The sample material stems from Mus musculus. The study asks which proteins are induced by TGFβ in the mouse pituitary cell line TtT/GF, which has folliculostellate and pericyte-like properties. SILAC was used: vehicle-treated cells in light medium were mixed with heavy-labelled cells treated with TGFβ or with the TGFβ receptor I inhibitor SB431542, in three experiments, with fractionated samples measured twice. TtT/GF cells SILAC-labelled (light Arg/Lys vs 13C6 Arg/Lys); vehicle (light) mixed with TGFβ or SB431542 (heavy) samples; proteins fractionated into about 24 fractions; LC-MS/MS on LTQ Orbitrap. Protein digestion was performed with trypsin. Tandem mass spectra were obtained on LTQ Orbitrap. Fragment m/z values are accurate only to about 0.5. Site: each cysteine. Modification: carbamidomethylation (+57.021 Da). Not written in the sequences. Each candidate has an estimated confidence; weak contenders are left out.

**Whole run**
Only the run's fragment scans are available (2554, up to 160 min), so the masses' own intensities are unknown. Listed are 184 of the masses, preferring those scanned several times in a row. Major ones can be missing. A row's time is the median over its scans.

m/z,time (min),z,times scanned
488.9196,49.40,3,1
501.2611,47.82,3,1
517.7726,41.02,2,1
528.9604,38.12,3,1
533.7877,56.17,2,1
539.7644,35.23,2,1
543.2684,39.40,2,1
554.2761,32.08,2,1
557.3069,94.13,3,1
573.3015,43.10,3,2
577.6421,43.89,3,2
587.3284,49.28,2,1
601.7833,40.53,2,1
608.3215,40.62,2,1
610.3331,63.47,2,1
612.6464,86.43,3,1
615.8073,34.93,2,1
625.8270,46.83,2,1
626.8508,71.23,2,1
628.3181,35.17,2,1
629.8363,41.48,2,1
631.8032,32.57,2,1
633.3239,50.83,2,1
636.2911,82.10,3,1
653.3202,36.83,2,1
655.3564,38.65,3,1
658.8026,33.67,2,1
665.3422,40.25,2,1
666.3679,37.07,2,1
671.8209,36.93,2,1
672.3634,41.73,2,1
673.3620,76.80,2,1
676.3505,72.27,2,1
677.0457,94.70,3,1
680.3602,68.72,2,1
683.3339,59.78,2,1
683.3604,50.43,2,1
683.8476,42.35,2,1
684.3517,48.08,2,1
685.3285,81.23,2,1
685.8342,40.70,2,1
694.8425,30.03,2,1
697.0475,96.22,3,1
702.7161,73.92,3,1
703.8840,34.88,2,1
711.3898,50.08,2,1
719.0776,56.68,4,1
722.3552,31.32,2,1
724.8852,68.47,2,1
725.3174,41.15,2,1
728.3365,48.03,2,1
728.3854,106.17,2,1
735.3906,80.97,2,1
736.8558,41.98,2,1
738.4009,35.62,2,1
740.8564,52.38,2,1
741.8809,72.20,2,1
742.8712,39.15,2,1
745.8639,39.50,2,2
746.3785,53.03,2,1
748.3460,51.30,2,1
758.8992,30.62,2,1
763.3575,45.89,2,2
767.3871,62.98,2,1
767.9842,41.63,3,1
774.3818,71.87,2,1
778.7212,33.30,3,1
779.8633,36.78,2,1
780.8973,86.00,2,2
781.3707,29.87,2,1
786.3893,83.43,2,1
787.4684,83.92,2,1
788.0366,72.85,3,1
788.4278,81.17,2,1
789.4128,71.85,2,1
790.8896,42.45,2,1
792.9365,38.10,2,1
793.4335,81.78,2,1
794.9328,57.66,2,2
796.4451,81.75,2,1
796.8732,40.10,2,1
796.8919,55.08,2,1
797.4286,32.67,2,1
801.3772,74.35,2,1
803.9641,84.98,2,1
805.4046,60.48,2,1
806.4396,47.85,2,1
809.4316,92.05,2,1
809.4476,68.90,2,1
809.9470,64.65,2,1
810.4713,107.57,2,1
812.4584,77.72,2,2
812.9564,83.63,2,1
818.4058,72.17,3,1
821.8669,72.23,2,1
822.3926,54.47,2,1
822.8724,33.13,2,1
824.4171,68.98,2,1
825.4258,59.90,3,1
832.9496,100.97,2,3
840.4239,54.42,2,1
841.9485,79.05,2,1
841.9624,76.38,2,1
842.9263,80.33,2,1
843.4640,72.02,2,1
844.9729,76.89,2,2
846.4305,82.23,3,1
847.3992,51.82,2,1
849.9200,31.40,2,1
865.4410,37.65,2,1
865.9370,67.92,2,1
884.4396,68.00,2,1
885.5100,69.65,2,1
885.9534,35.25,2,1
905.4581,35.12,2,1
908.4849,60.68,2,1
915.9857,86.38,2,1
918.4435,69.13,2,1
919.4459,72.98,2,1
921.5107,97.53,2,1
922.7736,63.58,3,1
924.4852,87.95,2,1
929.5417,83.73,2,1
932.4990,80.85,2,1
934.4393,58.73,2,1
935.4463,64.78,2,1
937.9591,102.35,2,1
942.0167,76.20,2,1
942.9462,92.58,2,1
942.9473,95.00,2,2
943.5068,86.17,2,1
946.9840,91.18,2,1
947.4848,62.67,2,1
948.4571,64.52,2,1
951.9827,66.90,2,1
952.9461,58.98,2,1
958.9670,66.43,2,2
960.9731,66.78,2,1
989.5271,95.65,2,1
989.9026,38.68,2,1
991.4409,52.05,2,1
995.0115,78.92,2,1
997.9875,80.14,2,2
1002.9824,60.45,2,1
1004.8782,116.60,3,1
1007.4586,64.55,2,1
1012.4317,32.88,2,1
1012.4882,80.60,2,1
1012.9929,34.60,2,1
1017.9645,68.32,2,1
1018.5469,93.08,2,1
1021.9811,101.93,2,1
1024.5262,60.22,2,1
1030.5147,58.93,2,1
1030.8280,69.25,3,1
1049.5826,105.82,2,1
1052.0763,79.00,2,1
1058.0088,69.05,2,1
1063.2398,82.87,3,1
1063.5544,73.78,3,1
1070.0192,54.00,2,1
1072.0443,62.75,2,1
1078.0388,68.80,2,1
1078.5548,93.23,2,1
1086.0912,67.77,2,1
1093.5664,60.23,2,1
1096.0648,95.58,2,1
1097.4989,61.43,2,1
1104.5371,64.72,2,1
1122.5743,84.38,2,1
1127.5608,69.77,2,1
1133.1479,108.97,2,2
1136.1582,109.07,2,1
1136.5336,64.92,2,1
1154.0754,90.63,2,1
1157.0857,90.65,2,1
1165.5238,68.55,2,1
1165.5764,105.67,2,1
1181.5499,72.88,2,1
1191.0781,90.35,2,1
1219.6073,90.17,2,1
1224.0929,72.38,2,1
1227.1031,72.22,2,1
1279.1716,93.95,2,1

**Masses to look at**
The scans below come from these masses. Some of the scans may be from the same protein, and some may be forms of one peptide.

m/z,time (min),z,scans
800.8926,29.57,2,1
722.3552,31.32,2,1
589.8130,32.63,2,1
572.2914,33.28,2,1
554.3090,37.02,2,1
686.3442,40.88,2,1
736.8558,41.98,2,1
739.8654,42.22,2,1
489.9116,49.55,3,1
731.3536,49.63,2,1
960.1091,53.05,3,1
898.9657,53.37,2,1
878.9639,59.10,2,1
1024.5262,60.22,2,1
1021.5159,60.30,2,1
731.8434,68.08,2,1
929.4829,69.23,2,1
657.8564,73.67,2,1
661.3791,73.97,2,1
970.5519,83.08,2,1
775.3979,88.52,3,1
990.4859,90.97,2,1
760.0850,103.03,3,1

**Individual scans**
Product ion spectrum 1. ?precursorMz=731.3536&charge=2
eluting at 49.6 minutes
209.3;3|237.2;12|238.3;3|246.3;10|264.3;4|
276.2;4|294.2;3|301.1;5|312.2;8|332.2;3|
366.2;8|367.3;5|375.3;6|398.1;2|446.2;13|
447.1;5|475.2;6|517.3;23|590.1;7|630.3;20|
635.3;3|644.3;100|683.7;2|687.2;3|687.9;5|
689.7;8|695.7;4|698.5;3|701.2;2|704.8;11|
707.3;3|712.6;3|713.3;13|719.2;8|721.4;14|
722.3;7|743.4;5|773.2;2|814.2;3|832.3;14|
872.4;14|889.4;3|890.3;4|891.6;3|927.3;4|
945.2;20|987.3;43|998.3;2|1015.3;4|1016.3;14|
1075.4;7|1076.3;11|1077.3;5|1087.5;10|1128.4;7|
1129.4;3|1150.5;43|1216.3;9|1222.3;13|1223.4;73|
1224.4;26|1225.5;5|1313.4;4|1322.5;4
Peak assignments:
* 644.3 = y11²⁺ or b12²⁺
* 987.3 = y9
* 1150.5 = y10
* 517.3 = y5
* 945.2 = b8
* 630.3 = y6
* 832.3 = b7
* 1016.3 = b9
* 872.4 = y8
* 446.2 = y4
* 246.3 = y2
* 1087.5 = b10
* 1216.3 = b11
* 312.2 = b3
* 719.2 = b6
* 590.1 = b5
* 475.2 = b4
* 375.3 = y3
* 687.9 = y12²⁺
* 743.4 = y7
* 927.3 = b8-H2O
* 814.2 = b7-H2O
* 294.2 = b3-H2O
* 701.2 = b6-H2O
* 998.3 = b9-H2O
First choice: SSHYDELLAAEAR
ID confidence: 0.99
Also possible: none
From: Staphylococcal nuclease domain-containing protein 1 (Snd1, Q78PY7)

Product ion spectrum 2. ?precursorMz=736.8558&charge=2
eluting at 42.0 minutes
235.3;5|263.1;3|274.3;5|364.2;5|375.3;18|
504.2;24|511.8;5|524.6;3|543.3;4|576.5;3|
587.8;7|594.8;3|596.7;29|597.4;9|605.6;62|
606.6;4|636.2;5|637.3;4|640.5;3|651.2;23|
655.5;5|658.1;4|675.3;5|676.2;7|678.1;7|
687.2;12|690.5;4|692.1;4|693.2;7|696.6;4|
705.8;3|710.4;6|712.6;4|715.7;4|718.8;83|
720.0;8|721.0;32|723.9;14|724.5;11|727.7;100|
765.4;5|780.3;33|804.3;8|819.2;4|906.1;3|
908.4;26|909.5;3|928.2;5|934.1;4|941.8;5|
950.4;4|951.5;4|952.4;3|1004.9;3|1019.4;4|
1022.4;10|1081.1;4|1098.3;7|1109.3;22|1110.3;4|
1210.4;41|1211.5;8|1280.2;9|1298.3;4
Peak assignments:
* 727.7 = precursor-H2O²⁺
* 605.6 = y10²⁺
* 1210.4 = y10
* 780.3 = y6
* 596.7 = y10-H2O²⁺
* 908.4 = y7
* 504.2 = y4
* 651.2 = y5
* 1109.3 = y9
* 687.2 = y11²⁺
* 1022.4 = y8
* 1211.5 = y10 M+1
* 804.3 = b7-H2O
* 1098.3 = b9
* 676.2 = b6-NH3
* 693.2 = b6
* 675.3 = b6-H2O
* 511.8 = y8²⁺
* 364.2 = b3
* 1110.3 = y9 M+1
* 909.5 = y7 M+1
* 263.1 = b2
First choice: VYTSNQEFETVR
ID confidence: 0.99
Also possible: none
From: Ubiquitin carboxyl-terminal hydrolase 47 (Usp47, Q8BY87)

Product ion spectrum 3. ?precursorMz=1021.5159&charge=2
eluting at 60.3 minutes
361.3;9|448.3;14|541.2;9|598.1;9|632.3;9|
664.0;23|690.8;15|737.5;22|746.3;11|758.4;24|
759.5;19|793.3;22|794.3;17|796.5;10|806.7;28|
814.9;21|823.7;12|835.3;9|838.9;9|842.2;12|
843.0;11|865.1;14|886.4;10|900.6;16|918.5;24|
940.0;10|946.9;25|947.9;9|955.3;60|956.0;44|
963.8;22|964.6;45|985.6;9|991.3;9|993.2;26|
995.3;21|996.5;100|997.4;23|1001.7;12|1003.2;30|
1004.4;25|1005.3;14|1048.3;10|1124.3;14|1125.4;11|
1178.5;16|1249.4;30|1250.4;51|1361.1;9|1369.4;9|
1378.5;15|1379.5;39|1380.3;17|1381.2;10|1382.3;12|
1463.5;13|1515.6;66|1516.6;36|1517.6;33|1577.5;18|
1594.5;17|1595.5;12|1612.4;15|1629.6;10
Peak assignments:
* 1515.6 = y13
* 1516.6 = y13 M+1
* 1249.4 = y11
* 758.4 = y13²⁺
* 918.5 = y8
* 664.0 = b6
* 793.3 = b7
* 963.8 = y17²⁺
* 814.9 = y14²⁺
* 995.3 = b9
* 1577.5 = b14-NH3
* 1594.5 = b14
* 1178.5 = y10
* 1378.5 = y12
* 690.8 = b12²⁺
* 448.3 = y4
* 1124.3 = b10
* 1463.5 = b13-H2O
* 1595.5 = b14 M+1
* 1125.4 = b10 M+1
* 361.3 = y3
First choice: DQVAIHEAMEQQTISITK
ID confidence: 0.99
Also possible: none
From: DNA replication licensing factor MCM6 (Mcm6, P97311)

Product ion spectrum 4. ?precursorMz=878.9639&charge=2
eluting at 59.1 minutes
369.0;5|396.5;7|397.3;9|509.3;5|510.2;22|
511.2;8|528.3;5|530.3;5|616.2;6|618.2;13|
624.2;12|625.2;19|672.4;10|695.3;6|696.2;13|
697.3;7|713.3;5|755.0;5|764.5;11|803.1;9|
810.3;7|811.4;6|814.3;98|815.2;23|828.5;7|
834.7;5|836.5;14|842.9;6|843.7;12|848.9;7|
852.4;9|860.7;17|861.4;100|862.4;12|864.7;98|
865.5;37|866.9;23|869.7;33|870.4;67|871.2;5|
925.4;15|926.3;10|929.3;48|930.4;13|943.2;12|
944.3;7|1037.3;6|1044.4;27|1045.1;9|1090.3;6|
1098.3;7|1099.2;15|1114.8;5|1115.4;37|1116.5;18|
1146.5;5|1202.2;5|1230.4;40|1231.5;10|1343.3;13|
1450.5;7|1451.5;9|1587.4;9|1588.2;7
Peak assignments:
* 814.3 = y7
* 929.3 = y8
* 1230.4 = y11
* 1115.4 = y10
* 869.7 = precursor-H2O²⁺
* 1044.4 = y9
* 815.2 = y7 M+1
* 510.2 = b5-NH3
* 625.2 = b6-NH3
* 1116.5 = y10 M+1
* 618.2 = y5
* 930.4 = y8 M+1
* 696.2 = b7-NH3
* 624.2 = b6-H2O
* 943.2 = b9
* 764.5 = y14²⁺
* 1231.5 = y11 M+1
* 672.4 = y12²⁺
* 511.2 = b5-NH3 M+1
* 697.3 = b7-NH3 M+1
* 1450.5 = b14-NH3
* 810.3 = b8-H2O
* 944.3 = b9 M+1
* 616.2 = y11²⁺
* 695.3 = b7-H2O
* 509.3 = b5-H2O
* 713.3 = b7
First choice: QTALLDADDPVSQLHK[Label:13C(6)]
ID confidence: 0.99
Also possible: none
From: Recombining binding protein suppressor of hairless (Rbpj, P31266)

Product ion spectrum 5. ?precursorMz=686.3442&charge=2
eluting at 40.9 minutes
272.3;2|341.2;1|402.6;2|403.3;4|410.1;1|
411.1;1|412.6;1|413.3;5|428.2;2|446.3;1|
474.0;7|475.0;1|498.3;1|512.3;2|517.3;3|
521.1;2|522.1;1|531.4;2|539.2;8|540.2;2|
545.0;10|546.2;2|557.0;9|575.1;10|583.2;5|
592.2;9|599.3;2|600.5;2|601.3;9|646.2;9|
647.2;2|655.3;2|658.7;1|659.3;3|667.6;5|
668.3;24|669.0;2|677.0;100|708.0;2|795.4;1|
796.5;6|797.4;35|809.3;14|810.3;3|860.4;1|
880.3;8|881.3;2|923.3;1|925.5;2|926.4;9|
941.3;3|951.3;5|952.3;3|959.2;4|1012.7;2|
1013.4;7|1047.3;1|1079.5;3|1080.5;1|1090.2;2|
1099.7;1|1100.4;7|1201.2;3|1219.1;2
Peak assignments:
* 677.0 = precursor-H2O²⁺
* 797.4 = y7
* 575.1 = b6
* 926.4 = y8
* 601.3 = y11²⁺
* 557.0 = b6-H2O
* 592.2 = y11-H2O²⁺
* 1100.4 = y10
* 1013.4 = y9
* 413.3 = y3
* 959.2 = b10
* 941.3 = b10-H2O
* 428.2 = b5-H2O
* 512.3 = y4
First choice: GLTSSEPTSVMEK[Label:13C(6)]
ID confidence: 0.99
Also possible: none
From: Collagen alpha-1(XII) chain (Col12a1, Q60847)

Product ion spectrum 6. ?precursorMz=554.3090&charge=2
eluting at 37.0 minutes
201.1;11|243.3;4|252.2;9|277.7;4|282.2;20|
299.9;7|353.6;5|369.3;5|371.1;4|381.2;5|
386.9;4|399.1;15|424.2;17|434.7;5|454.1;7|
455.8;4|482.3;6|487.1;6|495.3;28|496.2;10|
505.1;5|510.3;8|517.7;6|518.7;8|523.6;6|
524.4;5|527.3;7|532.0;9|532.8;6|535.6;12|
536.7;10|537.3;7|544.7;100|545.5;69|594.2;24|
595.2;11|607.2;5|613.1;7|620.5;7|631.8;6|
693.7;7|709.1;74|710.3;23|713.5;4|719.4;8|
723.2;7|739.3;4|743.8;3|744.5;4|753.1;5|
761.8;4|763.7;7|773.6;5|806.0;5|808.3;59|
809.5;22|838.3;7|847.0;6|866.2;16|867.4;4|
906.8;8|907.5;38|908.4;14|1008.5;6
Peak assignments:
* 709.1 = y6
* 808.3 = y7
* 907.5 = y8
* 495.3 = y4
* 594.2 = y5
* 809.5 = y7 M+1
* 282.2 = b3-H2O
* 399.1 = b4
* 908.4 = y8 M+1
* 201.1 = b2
* 595.2 = y5 M+1
* 252.2 = y2
* 838.3 = b8-H2O
* 1008.5 = y9
First choice: VTVVDVNEAR[Label:13C(6)]
ID confidence: 0.99
Also possible: none
From: UDP-glucose 6-dehydrogenase (Ugdh, O70475)

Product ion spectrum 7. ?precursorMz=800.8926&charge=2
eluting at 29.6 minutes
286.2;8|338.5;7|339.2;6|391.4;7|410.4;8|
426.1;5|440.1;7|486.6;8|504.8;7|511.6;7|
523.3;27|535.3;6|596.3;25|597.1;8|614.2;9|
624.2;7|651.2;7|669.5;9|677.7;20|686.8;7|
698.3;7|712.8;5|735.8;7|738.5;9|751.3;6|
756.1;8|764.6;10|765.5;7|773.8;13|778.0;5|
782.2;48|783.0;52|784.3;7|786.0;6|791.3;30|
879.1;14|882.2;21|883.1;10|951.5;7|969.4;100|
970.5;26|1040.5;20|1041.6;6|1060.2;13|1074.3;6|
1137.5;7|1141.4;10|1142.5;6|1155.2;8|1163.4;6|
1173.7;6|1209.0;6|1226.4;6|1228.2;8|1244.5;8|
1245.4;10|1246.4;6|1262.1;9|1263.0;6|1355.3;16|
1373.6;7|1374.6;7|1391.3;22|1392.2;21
Peak assignments:
* 969.4 = y10
* 523.3 = y5
* 970.5 = y10 M+1
* 1391.3 = b15
* 882.2 = y9
* 1392.2 = b15 M+1
* 1040.5 = y11
* 677.7 = y15-H2O²⁺
* 883.1 = y9 M+1
* 1141.4 = y12
* 1245.4 = b14-NH3
* 738.5 = y7
* 614.2 = b7-H2O
* 1244.5 = b14-H2O
* 286.2 = b3
* 410.4 = y4
* 1373.6 = b15-H2O
* 686.8 = y15²⁺
* 951.5 = y10-H2O
* 651.2 = y6
* 1041.6 = y11 M+1
* 1142.5 = y12 M+1
* 1246.4 = b14-NH3 M+1
First choice: VEGSSTASSGSQLAEGK[Label:13C(6)]
ID confidence: 0.99
Also possible: none
From: Constitutive coactivator of PPAR-gamma-like protein 1 (FAM120A, Q6A0A9)

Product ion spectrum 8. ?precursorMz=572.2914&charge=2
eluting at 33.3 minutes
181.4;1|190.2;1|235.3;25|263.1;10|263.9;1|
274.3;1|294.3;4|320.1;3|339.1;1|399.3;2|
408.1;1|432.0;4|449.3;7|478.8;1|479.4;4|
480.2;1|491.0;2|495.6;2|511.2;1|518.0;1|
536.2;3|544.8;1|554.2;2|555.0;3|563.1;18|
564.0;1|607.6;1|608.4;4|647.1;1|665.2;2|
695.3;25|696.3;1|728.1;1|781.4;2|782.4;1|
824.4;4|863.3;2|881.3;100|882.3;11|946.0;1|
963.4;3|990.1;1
Peak assignments:
* 881.3 = y8
* 695.3 = y6
* 235.3 = a2
* 563.1 = precursor-H2O²⁺
* 882.3 = y8 M+1
* 263.1 = b2
* 449.3 = b4
* 608.4 = y5
* 824.4 = y7
* 294.3 = y2
* 479.4 = y4
* 320.1 = b3
* 536.2 = b5
* 665.2 = b6
* 863.3 = y8-H2O
* 696.3 = y6 M+1
First choice: YVGESEANIR[Label:13C(6)]
ID confidence: 0.99
Also possible: none
From: Vesicle-fusing ATPase (Nsf, P46460)

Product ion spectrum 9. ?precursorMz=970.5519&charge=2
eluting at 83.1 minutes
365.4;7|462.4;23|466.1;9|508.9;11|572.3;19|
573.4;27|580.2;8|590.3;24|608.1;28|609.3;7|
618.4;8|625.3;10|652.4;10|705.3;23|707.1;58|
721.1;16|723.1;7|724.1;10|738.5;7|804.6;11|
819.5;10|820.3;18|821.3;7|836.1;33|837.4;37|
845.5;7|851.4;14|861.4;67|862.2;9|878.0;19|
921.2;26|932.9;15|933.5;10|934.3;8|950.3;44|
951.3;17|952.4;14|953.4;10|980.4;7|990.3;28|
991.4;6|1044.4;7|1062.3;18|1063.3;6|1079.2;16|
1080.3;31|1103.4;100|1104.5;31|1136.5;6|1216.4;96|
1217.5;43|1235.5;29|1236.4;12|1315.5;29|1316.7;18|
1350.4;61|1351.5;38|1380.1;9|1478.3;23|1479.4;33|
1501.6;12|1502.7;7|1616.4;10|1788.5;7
Peak assignments:
* 1103.4 = y10
* 1216.4 = y11
* 861.4 = y8
* 1350.4 = b13
* 707.1 = b7-NH3
* 950.3 = b9
* 1217.5 = y11 M+1
* 1351.5 = b13 M+1
* 837.4 = b8
* 1104.5 = y10 M+1
* 1315.5 = y12
* 1235.5 = b12
* 608.1 = b6-NH3
* 990.3 = y9
* 921.2 = y17²⁺
* 590.3 = y5
* 705.3 = y6
* 462.4 = y4
* 1478.3 = b14
* 572.3 = y5-H2O
* 820.3 = b8-NH3
* 1062.3 = b10-NH3
* 1316.7 = y12 M+1
* 951.3 = b9 M+1
* 1079.2 = b10
* 1236.4 = b12 M+1
* 1501.6 = y13
* 625.3 = b6
* 724.1 = b7
* 862.2 = y8 M+1
* 821.3 = b8-NH3 M+1
* 1502.7 = y13 M+1
* 609.3 = b6-NH3 M+1
* 1136.5 = b11
* 1063.3 = b10-NH3 M+1
* 991.4 = y9 M+1
First choice: VPAGNWVLIEGVDQPIVK[Label:13C(6)]
ID confidence: 0.99
Also possible: none
From: 116 kDa U5 small nuclear ribonucleoprotein component (Eftud2, O08810)

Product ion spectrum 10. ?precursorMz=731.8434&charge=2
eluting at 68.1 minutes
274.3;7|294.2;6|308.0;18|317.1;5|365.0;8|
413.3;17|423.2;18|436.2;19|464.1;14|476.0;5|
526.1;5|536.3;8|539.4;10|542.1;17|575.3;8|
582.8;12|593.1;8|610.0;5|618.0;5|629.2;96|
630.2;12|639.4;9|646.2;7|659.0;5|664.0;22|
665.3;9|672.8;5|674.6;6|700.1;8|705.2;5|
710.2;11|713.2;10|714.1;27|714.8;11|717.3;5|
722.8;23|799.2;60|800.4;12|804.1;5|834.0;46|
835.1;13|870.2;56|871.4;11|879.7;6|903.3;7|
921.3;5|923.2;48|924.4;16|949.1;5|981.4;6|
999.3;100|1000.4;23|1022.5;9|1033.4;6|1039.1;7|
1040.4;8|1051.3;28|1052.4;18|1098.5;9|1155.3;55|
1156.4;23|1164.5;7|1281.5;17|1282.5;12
Peak assignments:
* 999.3 = y9
* 629.2 = y5
* 799.2 = y7
* 870.2 = y8
* 1155.3 = y11
* 834.0 = b8
* 722.8 = precursor-H2O²⁺
* 1000.4 = y9 M+1
* 1156.4 = y11 M+1
* 664.0 = b6
* 436.2 = a4 or y8²⁺
* 308.0 = b2
* 542.1 = y4
* 464.1 = b4
* 835.1 = b8 M+1
* 630.2 = y5 M+1
* 800.4 = y7 M+1
* 710.2 = y6-H2O
* 871.4 = y8 M+1
* 1098.5 = y10
* 593.1 = b5
* 365.0 = b3
* 646.2 = b6-H2O
* 903.3 = b9-H2O
* 981.4 = y9-H2O
* 717.3 = b7-H2O
* 921.3 = b9
First choice: FCGVEAAVSEMTR[Label:13C(6)]
ID confidence: 0.99
Also possible: none
From: Phosphoserine phosphatase (Psph, Q99LS3)

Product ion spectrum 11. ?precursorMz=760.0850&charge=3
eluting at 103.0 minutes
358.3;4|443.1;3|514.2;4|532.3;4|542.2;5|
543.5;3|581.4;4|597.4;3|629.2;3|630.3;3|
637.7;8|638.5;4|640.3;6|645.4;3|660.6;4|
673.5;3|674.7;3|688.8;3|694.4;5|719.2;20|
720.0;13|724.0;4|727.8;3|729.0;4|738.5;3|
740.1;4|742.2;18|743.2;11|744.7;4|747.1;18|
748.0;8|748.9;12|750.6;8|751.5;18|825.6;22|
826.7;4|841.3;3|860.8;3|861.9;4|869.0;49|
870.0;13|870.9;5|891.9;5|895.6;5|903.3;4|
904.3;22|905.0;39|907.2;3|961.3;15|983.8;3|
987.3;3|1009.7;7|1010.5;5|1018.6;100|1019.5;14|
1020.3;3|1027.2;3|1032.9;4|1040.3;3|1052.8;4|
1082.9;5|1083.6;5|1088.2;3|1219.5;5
Peak assignments:
* 1018.6 = y18²⁺
* 869.0 = y15²⁺
* 905.0 = y16²⁺
* 825.6 = y14²⁺
* 719.2 = y12²⁺
* 742.2 = b7
* 961.3 = y17²⁺
* 743.2 = b7 M+1
* 542.2 = b5
* 581.4 = y10²⁺
* 358.3 = b3
* 532.3 = y4
* 841.3 = b8
* 645.4 = y5
First choice: LEDLASLVYLNESSVLHTLR[Label:13C(6)]
ID confidence: 0.99
Also possible: none
From: Unconventional myosin-XVIIIa (Myo18a, Q9JMH9)

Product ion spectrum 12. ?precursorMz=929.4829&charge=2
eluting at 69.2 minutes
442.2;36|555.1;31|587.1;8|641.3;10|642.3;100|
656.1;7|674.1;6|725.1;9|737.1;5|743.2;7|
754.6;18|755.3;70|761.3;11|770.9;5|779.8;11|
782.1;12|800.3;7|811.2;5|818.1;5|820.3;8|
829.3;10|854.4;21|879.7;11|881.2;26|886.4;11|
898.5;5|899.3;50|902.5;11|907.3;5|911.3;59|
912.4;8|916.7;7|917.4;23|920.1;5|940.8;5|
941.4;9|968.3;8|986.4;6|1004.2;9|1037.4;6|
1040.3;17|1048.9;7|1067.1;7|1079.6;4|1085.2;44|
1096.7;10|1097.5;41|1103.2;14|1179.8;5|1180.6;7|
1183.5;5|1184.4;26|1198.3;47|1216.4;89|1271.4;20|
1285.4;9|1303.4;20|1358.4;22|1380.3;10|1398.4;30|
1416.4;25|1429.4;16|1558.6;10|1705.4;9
Peak assignments:
* 642.3 = y5
* 1216.4 = b13
* 755.3 = y6
* 899.3 = b10-H2O
* 1097.5 = y10
* 442.2 = y3
* 555.1 = y4
* 1398.4 = b15-H2O
* 1184.4 = y11
* 1416.4 = b15
* 917.4 = b10
* 1358.4 = y13
* 854.4 = y7
* 1271.4 = y12
* 1303.4 = b14
* 1040.3 = y9
* 1429.4 = y14
* 1103.2 = b12
* 779.8 = y15²⁺
* 761.3 = b8
* 1558.6 = y15
* 829.3 = y16²⁺
* 1705.4 = b17
* 1285.4 = b14-H2O
* 1004.2 = b11
* 941.4 = y8
* 820.3 = y16-H2O²⁺
* 587.1 = b6
* 743.2 = b8-H2O
* 656.1 = b7-H2O
* 800.3 = b9-H2O
* 674.1 = b7
* 986.4 = b11-H2O
* 818.1 = b9
* 737.1 = y6-H2O
* 770.9 = y15-H2O²⁺
First choice: SLVEASSSGVSVLSLCEK[Label:13C(6)]
ID confidence: 0.99
Also possible: none
From: Proliferation-associated protein 2G4 (Pa2g4, P50580)

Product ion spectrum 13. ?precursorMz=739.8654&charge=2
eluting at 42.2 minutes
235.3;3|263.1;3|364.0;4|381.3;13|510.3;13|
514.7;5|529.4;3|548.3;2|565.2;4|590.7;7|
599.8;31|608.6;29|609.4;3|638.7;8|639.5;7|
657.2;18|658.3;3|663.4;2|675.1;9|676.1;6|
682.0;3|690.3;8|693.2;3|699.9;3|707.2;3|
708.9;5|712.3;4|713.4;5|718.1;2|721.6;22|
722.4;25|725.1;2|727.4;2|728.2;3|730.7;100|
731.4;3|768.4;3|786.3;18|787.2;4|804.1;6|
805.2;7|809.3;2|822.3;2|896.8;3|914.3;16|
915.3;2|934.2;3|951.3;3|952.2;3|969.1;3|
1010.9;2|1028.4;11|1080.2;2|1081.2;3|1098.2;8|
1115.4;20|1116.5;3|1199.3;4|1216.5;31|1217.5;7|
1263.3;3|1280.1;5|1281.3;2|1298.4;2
Against scan 2, this peptide measures about 6.02 Da heavier. The peaks in common include scan 2's b6. Moved by the same mass: that scan's y4 to 510.3, y5 to 657.2, y6 to 786.3, y7 to 914.3, y8 to 1028.4.
Peak assignments:
* 730.7 = precursor-H2O²⁺
* 1216.5 = y10
* 599.8 = y10-H2O²⁺
* 608.6 = y10²⁺
* 1115.4 = y9
* 657.2 = y5
* 786.3 = y6
* 914.3 = y7
* 381.3 = y3
* 510.3 = y4
* 1028.4 = y8
* 675.1 = b6-H2O
* 690.3 = y11²⁺
* 805.2 = b7-NH3
* 1217.5 = y10 M+1
* 514.7 = y8²⁺
* 1199.3 = b10
* 565.2 = b5
* 787.2 = y6 M+1
* 658.3 = y5 M+1
* 951.3 = b8-H2O
* 693.2 = b6
* 1116.5 = y9 M+1
* 1298.4 = b11
* 822.3 = b7
* 915.3 = y7 M+1
First choice: VYTSNQEFETVR[Label:13C(6)]
ID confidence: 0.99
Also possible: none
From: Ubiquitin carboxyl-terminal hydrolase 47 (Usp47, Q8BY87)

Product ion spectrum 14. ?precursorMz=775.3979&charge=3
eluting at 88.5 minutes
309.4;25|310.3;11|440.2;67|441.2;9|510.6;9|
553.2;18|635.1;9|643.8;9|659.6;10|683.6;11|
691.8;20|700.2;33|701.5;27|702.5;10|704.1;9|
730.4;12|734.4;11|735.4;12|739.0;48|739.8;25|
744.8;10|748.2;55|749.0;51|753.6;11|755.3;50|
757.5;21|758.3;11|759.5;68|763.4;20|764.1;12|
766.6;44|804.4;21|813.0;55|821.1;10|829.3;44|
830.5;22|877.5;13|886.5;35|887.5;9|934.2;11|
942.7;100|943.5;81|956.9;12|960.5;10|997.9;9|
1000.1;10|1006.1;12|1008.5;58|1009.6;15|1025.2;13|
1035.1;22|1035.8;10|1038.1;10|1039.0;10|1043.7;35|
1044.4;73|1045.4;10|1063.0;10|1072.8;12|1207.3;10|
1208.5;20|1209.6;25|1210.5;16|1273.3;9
Peak assignments:
* 942.7 = y8
* 1044.4 = b18²⁺
* 440.2 = y4
* 1008.5 = b17²⁺
* 748.2 = b13²⁺
* 829.3 = y7
* 886.5 = b15²⁺
* 1043.7 = y9
* 700.2 = y6
* 701.5 = b6
* 309.4 = y3
* 691.8 = b12²⁺
* 553.2 = y5
* 877.5 = b15-H2O²⁺
* 1025.2 = y18²⁺
* 1072.8 = b19²⁺
* 934.2 = b16-H2O²⁺
* 702.5 = b6 M+1
* 643.8 = y11²⁺
* 441.2 = y4 M+1
First choice: LR[Label:13C(6)]PDVNSSYQDTLEFLMAGR[Label:13C(6)]
ID confidence: 0.99
Also possible: none
From: FERM, ARHGEF and pleckstrin domain-containing protein 1 (Farp1, F8VPU2)

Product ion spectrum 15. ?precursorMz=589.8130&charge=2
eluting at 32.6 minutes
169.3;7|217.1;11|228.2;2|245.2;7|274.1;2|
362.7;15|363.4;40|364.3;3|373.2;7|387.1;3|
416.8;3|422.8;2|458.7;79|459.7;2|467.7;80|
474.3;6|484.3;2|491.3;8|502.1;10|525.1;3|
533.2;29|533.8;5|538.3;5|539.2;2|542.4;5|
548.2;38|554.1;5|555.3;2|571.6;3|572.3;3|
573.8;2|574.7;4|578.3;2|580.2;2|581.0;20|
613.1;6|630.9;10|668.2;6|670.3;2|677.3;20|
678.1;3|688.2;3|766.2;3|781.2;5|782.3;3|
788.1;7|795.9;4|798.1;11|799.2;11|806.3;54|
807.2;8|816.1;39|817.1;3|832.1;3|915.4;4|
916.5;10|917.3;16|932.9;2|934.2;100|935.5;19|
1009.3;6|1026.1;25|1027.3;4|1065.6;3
Peak assignments:
* 934.2 = y8
* 467.7 = y8²⁺
* 458.7 = y8-H2O²⁺
* 806.3 = y7
* 363.4 = y3
* 816.1 = b7
* 548.2 = y5
* 533.2 = y9²⁺
* 1026.1 = b9
* 581.0 = precursor-H2O²⁺
* 677.3 = y6
* 917.3 = y8-NH3
* 217.1 = a2
* 799.2 = b7-NH3
* 798.1 = b7-H2O
* 502.1 = b4
* 630.9 = b5
* 916.5 = y8-H2O
* 491.3 = y4
* 807.2 = y7 M+1
* 373.2 = b3
* 1009.3 = b9-NH3
* 613.1 = b5-H2O
* 1027.3 = b9 M+1
* 817.1 = b7 M+1
* 678.1 = y6 M+1
* 364.3 = y3 M+1
* 1065.6 = y9
* 688.2 = b6
* 670.3 = b6-H2O
First choice: IMQEEGQPLK[Label:13C(6)]
ID confidence: 0.99
Also possible: none
From: PAT complex subunit CCDC47 (Ccdc47, Q9D024)

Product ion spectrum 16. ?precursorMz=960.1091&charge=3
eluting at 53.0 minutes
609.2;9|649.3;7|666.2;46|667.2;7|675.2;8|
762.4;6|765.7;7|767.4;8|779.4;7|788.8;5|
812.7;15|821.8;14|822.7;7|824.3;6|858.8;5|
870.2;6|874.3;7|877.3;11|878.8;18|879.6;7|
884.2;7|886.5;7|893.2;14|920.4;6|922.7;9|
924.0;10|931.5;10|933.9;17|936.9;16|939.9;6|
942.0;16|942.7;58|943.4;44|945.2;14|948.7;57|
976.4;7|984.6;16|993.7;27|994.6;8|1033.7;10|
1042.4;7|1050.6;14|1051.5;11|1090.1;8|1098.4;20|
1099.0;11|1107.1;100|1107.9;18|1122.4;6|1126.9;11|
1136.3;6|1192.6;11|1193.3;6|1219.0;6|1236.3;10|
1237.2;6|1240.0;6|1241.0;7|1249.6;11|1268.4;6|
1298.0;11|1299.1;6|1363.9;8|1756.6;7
Peak assignments:
* 1107.1 = b19²⁺
* 942.7 = b16²⁺
* 666.2 = y6
* 993.7 = b17²⁺ or y17-H2O²⁺
* 1098.4 = b19-H2O²⁺ or b19-NH3²⁺
* 878.8 = b15²⁺
* 933.9 = b16-H2O²⁺
* 984.6 = b17-H2O²⁺
* 821.8 = b14²⁺
* 1050.6 = b18²⁺
* 893.2 = y8
* 945.2 = y16²⁺
* 1192.6 = b21²⁺
* 609.2 = y5 or b6
* 1363.9 = b24²⁺
* 675.2 = y12²⁺
* 1756.6 = b15
* 667.2 = y6 M+1
* 779.4 = y7
* 649.3 = y6-NH3
* 1122.4 = y10
* 1268.4 = b11
* 762.4 = y7-NH3
First choice: NPGIQVHEDYDCTLNQTNIGNNNNK[Label:13C(6)]
ID confidence: 0.99
Also possible: none
From: Protein mono-ADP-ribosyltransferase PARP3 (Parp3, Q3ULW8)

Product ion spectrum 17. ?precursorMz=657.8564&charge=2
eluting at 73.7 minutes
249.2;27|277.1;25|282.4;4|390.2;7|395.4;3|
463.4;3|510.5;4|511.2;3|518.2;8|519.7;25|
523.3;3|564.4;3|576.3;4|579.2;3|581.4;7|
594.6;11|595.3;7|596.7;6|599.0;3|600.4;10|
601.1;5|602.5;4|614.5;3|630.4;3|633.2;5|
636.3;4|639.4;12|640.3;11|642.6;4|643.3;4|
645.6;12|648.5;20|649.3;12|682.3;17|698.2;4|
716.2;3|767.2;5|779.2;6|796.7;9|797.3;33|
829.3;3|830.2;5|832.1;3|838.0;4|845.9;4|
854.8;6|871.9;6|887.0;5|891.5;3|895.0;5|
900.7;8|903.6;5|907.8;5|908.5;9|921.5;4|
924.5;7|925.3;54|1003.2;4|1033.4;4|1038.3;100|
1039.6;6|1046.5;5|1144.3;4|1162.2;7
Peak assignments:
* 1038.3 = y8
* 925.3 = y7
* 797.3 = y6
* 519.7 = y8²⁺
* 277.1 = b2
* 682.3 = y5
* 518.2 = b4
* 390.2 = b3
* 633.2 = b5
* 1033.4 = b8
* 576.3 = y9²⁺
* 716.2 = b6-H2O
First choice: YLLQDTWLEK[Label:13C(6)]
ID confidence: 0.99
Also possible: none
From: ERO1-like protein alpha (Ero1a, Q8R180)

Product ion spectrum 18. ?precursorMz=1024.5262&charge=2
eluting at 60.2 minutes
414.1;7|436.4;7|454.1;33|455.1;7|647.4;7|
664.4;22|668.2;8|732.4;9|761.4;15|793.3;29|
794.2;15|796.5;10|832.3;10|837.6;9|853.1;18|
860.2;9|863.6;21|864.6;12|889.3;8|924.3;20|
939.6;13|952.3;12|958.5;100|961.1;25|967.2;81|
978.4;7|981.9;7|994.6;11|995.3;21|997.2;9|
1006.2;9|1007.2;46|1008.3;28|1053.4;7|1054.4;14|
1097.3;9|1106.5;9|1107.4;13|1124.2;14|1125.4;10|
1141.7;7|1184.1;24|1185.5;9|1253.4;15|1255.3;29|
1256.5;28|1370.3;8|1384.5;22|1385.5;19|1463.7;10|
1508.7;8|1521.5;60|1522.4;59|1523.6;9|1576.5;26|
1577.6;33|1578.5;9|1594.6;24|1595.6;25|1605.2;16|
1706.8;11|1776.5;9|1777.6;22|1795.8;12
Compared with scan 3, the neutral mass is about 6.02 Da heavier. Recurring here: that scan's b7, b9, b10 and b14. Shifted by that mass, divided by the ion's charge: scan 3's y4 to 454.1, y8 to 924.3, y12 to 1384.5, y13 to 1521.5, y13²⁺ to 761.4.
Peak assignments:
* 967.2 = y17²⁺
* 1521.5 = y13
* 1522.4 = y13 M+1
* 454.1 = y4
* 1577.6 = b14-NH3
* 793.3 = b7
* 1576.5 = b14-H2O
* 1595.6 = b14 M+1
* 1594.6 = b14
* 1384.5 = y12
* 1777.6 = b16-NH3
* 995.3 = b9
* 924.3 = y8
* 1385.5 = y12 M+1
* 794.2 = b7 M+1
* 761.4 = y13²⁺
* 1124.2 = b10
* 796.5 = y7
* 1125.4 = b10 M+1
* 1578.5 = b14-NH3 M+1
* 668.2 = y6
* 455.1 = y4 M+1
* 1053.4 = y9
* 414.1 = b4
* 978.4 = b9-NH3
First choice: DQVAIHEAMEQQTISITK[Label:13C(6)]
ID confidence: 0.99
Also possible: none
From: DNA replication licensing factor MCM6 (Mcm6, P97311)

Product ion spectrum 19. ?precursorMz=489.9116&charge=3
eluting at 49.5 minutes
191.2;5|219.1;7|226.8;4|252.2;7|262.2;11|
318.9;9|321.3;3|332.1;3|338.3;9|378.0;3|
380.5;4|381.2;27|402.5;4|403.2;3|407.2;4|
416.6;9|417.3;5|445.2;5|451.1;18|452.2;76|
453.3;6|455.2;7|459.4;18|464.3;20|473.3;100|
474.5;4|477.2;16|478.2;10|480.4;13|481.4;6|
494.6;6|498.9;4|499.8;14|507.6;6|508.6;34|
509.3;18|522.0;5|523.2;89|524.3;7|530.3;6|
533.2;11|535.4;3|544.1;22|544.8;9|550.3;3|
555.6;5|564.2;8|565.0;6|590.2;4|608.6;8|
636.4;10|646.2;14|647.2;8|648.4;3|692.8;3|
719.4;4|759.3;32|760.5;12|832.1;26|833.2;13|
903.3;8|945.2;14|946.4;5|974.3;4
Relative to scan 1, the neutral mass is about 6.02 Da heavier. Shared peaks include scan 1's b5, b6, b7 and b8. Moved by the same mass: scan 1's y2 to 252.2, y3 to 381.2, y4 to 452.2, y5 to 523.2, y6 to 636.4.
Peak assignments:
* 473.3 = b8²⁺
* 523.2 = y5
* 452.2 = y4
* 508.6 = b9²⁺
* 381.2 = y3
* 832.1 = b7
* 544.1 = b10²⁺
* 464.3 = b8-H2O²⁺
* 499.8 = b9-H2O²⁺
* 945.2 = b8
* 833.2 = b7 M+1
* 262.2 = y5²⁺
* 636.4 = y6
* 416.6 = b7²⁺
* 318.9 = y6²⁺
* 524.3 = y5 M+1
* 252.2 = y2
* 453.3 = y4 M+1
* 946.4 = b8 M+1
* 719.4 = b6
* 590.2 = b5
First choice: SSHYDELLAAEAR[Label:13C(6)]
ID confidence: 0.99
Also possible: none
From: Staphylococcal nuclease domain-containing protein 1 (Snd1, Q78PY7)

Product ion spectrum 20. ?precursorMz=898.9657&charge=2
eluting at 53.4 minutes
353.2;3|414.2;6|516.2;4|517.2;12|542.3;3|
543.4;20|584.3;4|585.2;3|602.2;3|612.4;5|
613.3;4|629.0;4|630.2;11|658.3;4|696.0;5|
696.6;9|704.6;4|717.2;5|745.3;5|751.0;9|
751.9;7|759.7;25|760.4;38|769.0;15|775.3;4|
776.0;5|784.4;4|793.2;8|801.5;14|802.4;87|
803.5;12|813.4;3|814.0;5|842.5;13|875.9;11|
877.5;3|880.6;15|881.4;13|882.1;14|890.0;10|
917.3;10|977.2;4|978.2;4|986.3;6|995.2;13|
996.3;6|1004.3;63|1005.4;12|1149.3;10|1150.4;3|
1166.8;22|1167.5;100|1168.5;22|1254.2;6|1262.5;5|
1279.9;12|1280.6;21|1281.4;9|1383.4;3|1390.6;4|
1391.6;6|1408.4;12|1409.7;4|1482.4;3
Peak assignments:
* 1167.5 = y10
* 802.4 = y7
* 1004.3 = y9
* 1168.5 = y10 M+1
* 1280.6 = y11
* 543.4 = y4
* 880.6 = b7
* 769.0 = y13²⁺
* 842.5 = y14²⁺
* 995.2 = b8
* 1005.4 = y9 M+1
* 803.5 = y7 M+1
* 1408.4 = y12
* 517.2 = b4
* 630.2 = b5
* 890.0 = precursor-H2O²⁺
* 917.3 = y8
* 1149.3 = y10-H2O
* 1281.4 = y11 M+1
* 793.2 = b6
* 414.2 = y3
* 986.3 = y9-H2O
* 1391.6 = y12-NH3
* 996.3 = b8 M+1
* 612.4 = b5-H2O
* 1262.5 = y11-H2O
* 745.3 = y6
* 977.2 = b8-H2O
* 775.3 = b6-H2O
* 1390.6 = y12-H2O
* 784.4 = y7-H2O
* 584.3 = y10²⁺
* 658.3 = y5
* 602.2 = a5
* 1482.4 = b13
* 1383.4 = b12
First choice: LFQQIYSDGSDEVK[Label:13C(6)]R[Label:13C(6)]
ID confidence: 0.99
Also possible: none
From: Protein SGT1 homolog (Sugt1, Q9CX34)

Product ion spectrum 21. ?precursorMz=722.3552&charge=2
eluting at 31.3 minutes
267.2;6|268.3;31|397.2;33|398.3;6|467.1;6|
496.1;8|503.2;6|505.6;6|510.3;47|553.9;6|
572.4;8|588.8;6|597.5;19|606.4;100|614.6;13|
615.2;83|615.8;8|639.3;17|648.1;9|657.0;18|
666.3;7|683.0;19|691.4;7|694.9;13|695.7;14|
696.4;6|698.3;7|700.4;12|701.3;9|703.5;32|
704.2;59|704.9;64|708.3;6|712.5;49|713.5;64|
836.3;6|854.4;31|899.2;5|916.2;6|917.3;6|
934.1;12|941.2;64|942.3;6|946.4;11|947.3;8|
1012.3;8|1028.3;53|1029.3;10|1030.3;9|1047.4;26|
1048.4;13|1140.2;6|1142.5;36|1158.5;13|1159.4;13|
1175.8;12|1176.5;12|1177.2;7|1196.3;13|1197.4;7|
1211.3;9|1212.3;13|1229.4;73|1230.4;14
Peak assignments:
* 615.2 = y11²⁺
* 1229.4 = y11
* 713.5 = precursor-H2O²⁺
* 941.2 = y8
* 1028.3 = y9
* 510.3 = y4
* 1142.5 = y10
* 397.2 = y3
* 854.4 = y7
* 268.3 = y2
* 1047.4 = b10
* 639.3 = y5
* 1230.4 = y11 M+1
* 1158.5 = b11-H2O
* 1048.4 = b10 M+1
* 1159.4 = b11-H2O M+1
* 700.4 = b7-H2O
* 1176.5 = b11
* 1029.3 = y9 M+1
* 503.2 = b5
* 398.3 = y3 M+1
* 917.3 = b9-NH3
* 708.3 = y6-H2O
* 942.3 = y8 M+1
* 836.3 = y7-H2O
* 916.2 = b9-H2O
First choice: TLSNSSQSELESR[Label:13C(6)]
ID confidence: 0.99
Also possible: none
From: Golgin subfamily A member 5 (Golga5, Q9QYE6)

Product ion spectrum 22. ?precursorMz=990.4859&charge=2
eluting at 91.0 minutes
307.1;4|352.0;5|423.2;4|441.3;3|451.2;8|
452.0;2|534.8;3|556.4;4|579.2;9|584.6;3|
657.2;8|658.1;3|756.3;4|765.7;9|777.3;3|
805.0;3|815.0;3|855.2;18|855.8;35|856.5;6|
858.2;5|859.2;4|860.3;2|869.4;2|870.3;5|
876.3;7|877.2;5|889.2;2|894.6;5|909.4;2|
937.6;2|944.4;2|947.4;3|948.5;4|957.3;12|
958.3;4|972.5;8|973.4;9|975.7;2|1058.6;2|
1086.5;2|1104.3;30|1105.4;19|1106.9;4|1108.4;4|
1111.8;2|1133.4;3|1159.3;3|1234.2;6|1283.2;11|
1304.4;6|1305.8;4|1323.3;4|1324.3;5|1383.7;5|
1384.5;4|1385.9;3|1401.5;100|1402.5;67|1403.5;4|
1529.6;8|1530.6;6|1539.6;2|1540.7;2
Peak assignments:
* 1401.5 = y12
* 1402.5 = y12 M+1
* 1104.3 = y9
* 1105.4 = y9 M+1
* 957.3 = y8
* 765.7 = y13²⁺
* 579.2 = b5
* 657.2 = y5
* 451.2 = b4
* 1529.6 = y13
* 876.3 = b8
* 1530.6 = y13 M+1
* 1304.4 = y11
* 352.0 = b3
* 870.3 = y7
* 877.2 = b8 M+1
* 958.3 = y8 M+1
* 756.3 = y6
* 777.3 = b7
* 1540.7 = b14 M+1
* 1539.6 = b14
* 452.0 = b4 M+1
First choice: GFFVQPTVFSNVTDEMR[Label:13C(6)]
ID confidence: 0.99
Also possible: none
From: Aldehyde dehydrogenase 1A1 (Aldh1a1, P24549) (or a close relative)

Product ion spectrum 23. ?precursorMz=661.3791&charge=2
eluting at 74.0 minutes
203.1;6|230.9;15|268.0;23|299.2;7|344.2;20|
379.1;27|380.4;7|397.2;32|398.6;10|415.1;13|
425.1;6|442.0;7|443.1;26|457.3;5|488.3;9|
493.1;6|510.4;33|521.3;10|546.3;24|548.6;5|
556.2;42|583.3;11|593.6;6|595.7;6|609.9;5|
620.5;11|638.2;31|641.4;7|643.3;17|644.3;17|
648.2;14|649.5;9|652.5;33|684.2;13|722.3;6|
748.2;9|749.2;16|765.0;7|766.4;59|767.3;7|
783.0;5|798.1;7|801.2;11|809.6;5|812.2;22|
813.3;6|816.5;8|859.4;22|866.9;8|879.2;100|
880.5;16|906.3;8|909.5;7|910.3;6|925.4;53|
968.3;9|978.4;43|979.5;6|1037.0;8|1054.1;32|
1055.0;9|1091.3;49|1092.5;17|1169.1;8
Peak assignments:
* 879.2 = y7
* 766.4 = y6
* 925.4 = b8
* 1091.3 = y9
* 978.4 = y8
* 556.2 = b5
* 510.4 = y4
* 652.5 = precursor-H2O²⁺
* 397.2 = y3
* 638.2 = y5
* 379.1 = y3-H2O
* 443.1 = b4
* 546.3 = y9²⁺
* 268.0 = y2
* 812.2 = b7
* 344.2 = b3
* 1092.5 = y9 M+1
* 749.2 = y6-NH3
* 230.9 = b2
* 415.1 = a4
* 684.2 = b6
* 748.2 = y6-H2O
* 767.3 = y6 M+1
* 813.3 = b7 M+1
* 203.1 = a2
* 595.7 = y10²⁺
* 979.5 = y8 M+1
* 493.1 = y4-NH3
* 425.1 = b4-H2O
First choice: MVLVLQQLEDK[Label:13C(6)]
ID confidence: 0.99
Also possible: none
From: Glutathione S-transferase theta-2 (Gstt2, Q61133)

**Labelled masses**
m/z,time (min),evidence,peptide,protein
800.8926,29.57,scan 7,VEGSSTASSGSQLAEGK[Label:13C(6)],FAM120A
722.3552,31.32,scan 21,TLSNSSQSELESR[Label:13C(6)],Golga5
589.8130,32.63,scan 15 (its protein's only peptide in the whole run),IMQEEGQPLK[Label:13C(6)],Ccdc47 (rests on one peptide)
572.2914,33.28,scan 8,YVGESEANIR[Label:13C(6)],Nsf
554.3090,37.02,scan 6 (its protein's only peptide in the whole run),VTVVDVNEAR[Label:13C(6)],Ugdh (rests on one peptide)
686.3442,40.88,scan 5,GLTSSEPTSVMEK[Label:13C(6)],Col12a1
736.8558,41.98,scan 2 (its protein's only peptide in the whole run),VYTSNQEFETVR,Usp47 (rests on one peptide)
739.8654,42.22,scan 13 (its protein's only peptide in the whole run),VYTSNQEFETVR[Label:13C(6)],Usp47 (rests on one peptide)
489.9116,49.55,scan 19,SSHYDELLAAEAR[Label:13C(6)],Snd1
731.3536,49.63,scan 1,SSHYDELLAAEAR,Snd1
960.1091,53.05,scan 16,NPGIQVHEDYDCTLNQTNIGNNNNK[Label:13C(6)],Parp3
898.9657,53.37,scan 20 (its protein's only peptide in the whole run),LFQQIYSDGSDEVK[Label:13C(6)]R[Label:13C(6)],Sugt1 (rests on one peptide)
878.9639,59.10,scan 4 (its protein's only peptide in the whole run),QTALLDADDPVSQLHK[Label:13C(6)],Rbpj (rests on one peptide)
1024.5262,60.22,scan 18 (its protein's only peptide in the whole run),DQVAIHEAMEQQTISITK[Label:13C(6)],Mcm6 (rests on one peptide)
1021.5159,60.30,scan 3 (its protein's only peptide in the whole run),DQVAIHEAMEQQTISITK,Mcm6 (rests on one peptide)
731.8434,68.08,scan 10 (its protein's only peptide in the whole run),FCGVEAAVSEMTR[Label:13C(6)],Psph (rests on one peptide)
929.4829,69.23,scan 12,SLVEASSSGVSVLSLCEK[Label:13C(6)],Pa2g4
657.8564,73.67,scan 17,YLLQDTWLEK[Label:13C(6)],Ero1a
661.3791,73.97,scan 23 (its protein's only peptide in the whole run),MVLVLQQLEDK[Label:13C(6)],Gstt2 (rests on one peptide)
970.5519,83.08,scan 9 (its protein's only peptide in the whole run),VPAGNWVLIEGVDQPIVK[Label:13C(6)],Eftud2 (rests on one peptide)
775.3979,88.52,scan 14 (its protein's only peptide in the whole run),LR[Label:13C(6)]PDVNSSYQDTLEFLMAGR[Label:13C(6)],Farp1 (rests on one peptide)
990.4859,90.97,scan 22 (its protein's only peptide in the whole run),GFFVQPTVFSNVTDEMR[Label:13C(6)],Aldh1a1 (or a close relative) (rests on one peptide)
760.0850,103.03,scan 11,LEDLASLVYLNESSVLHTLR[Label:13C(6)],Myo18a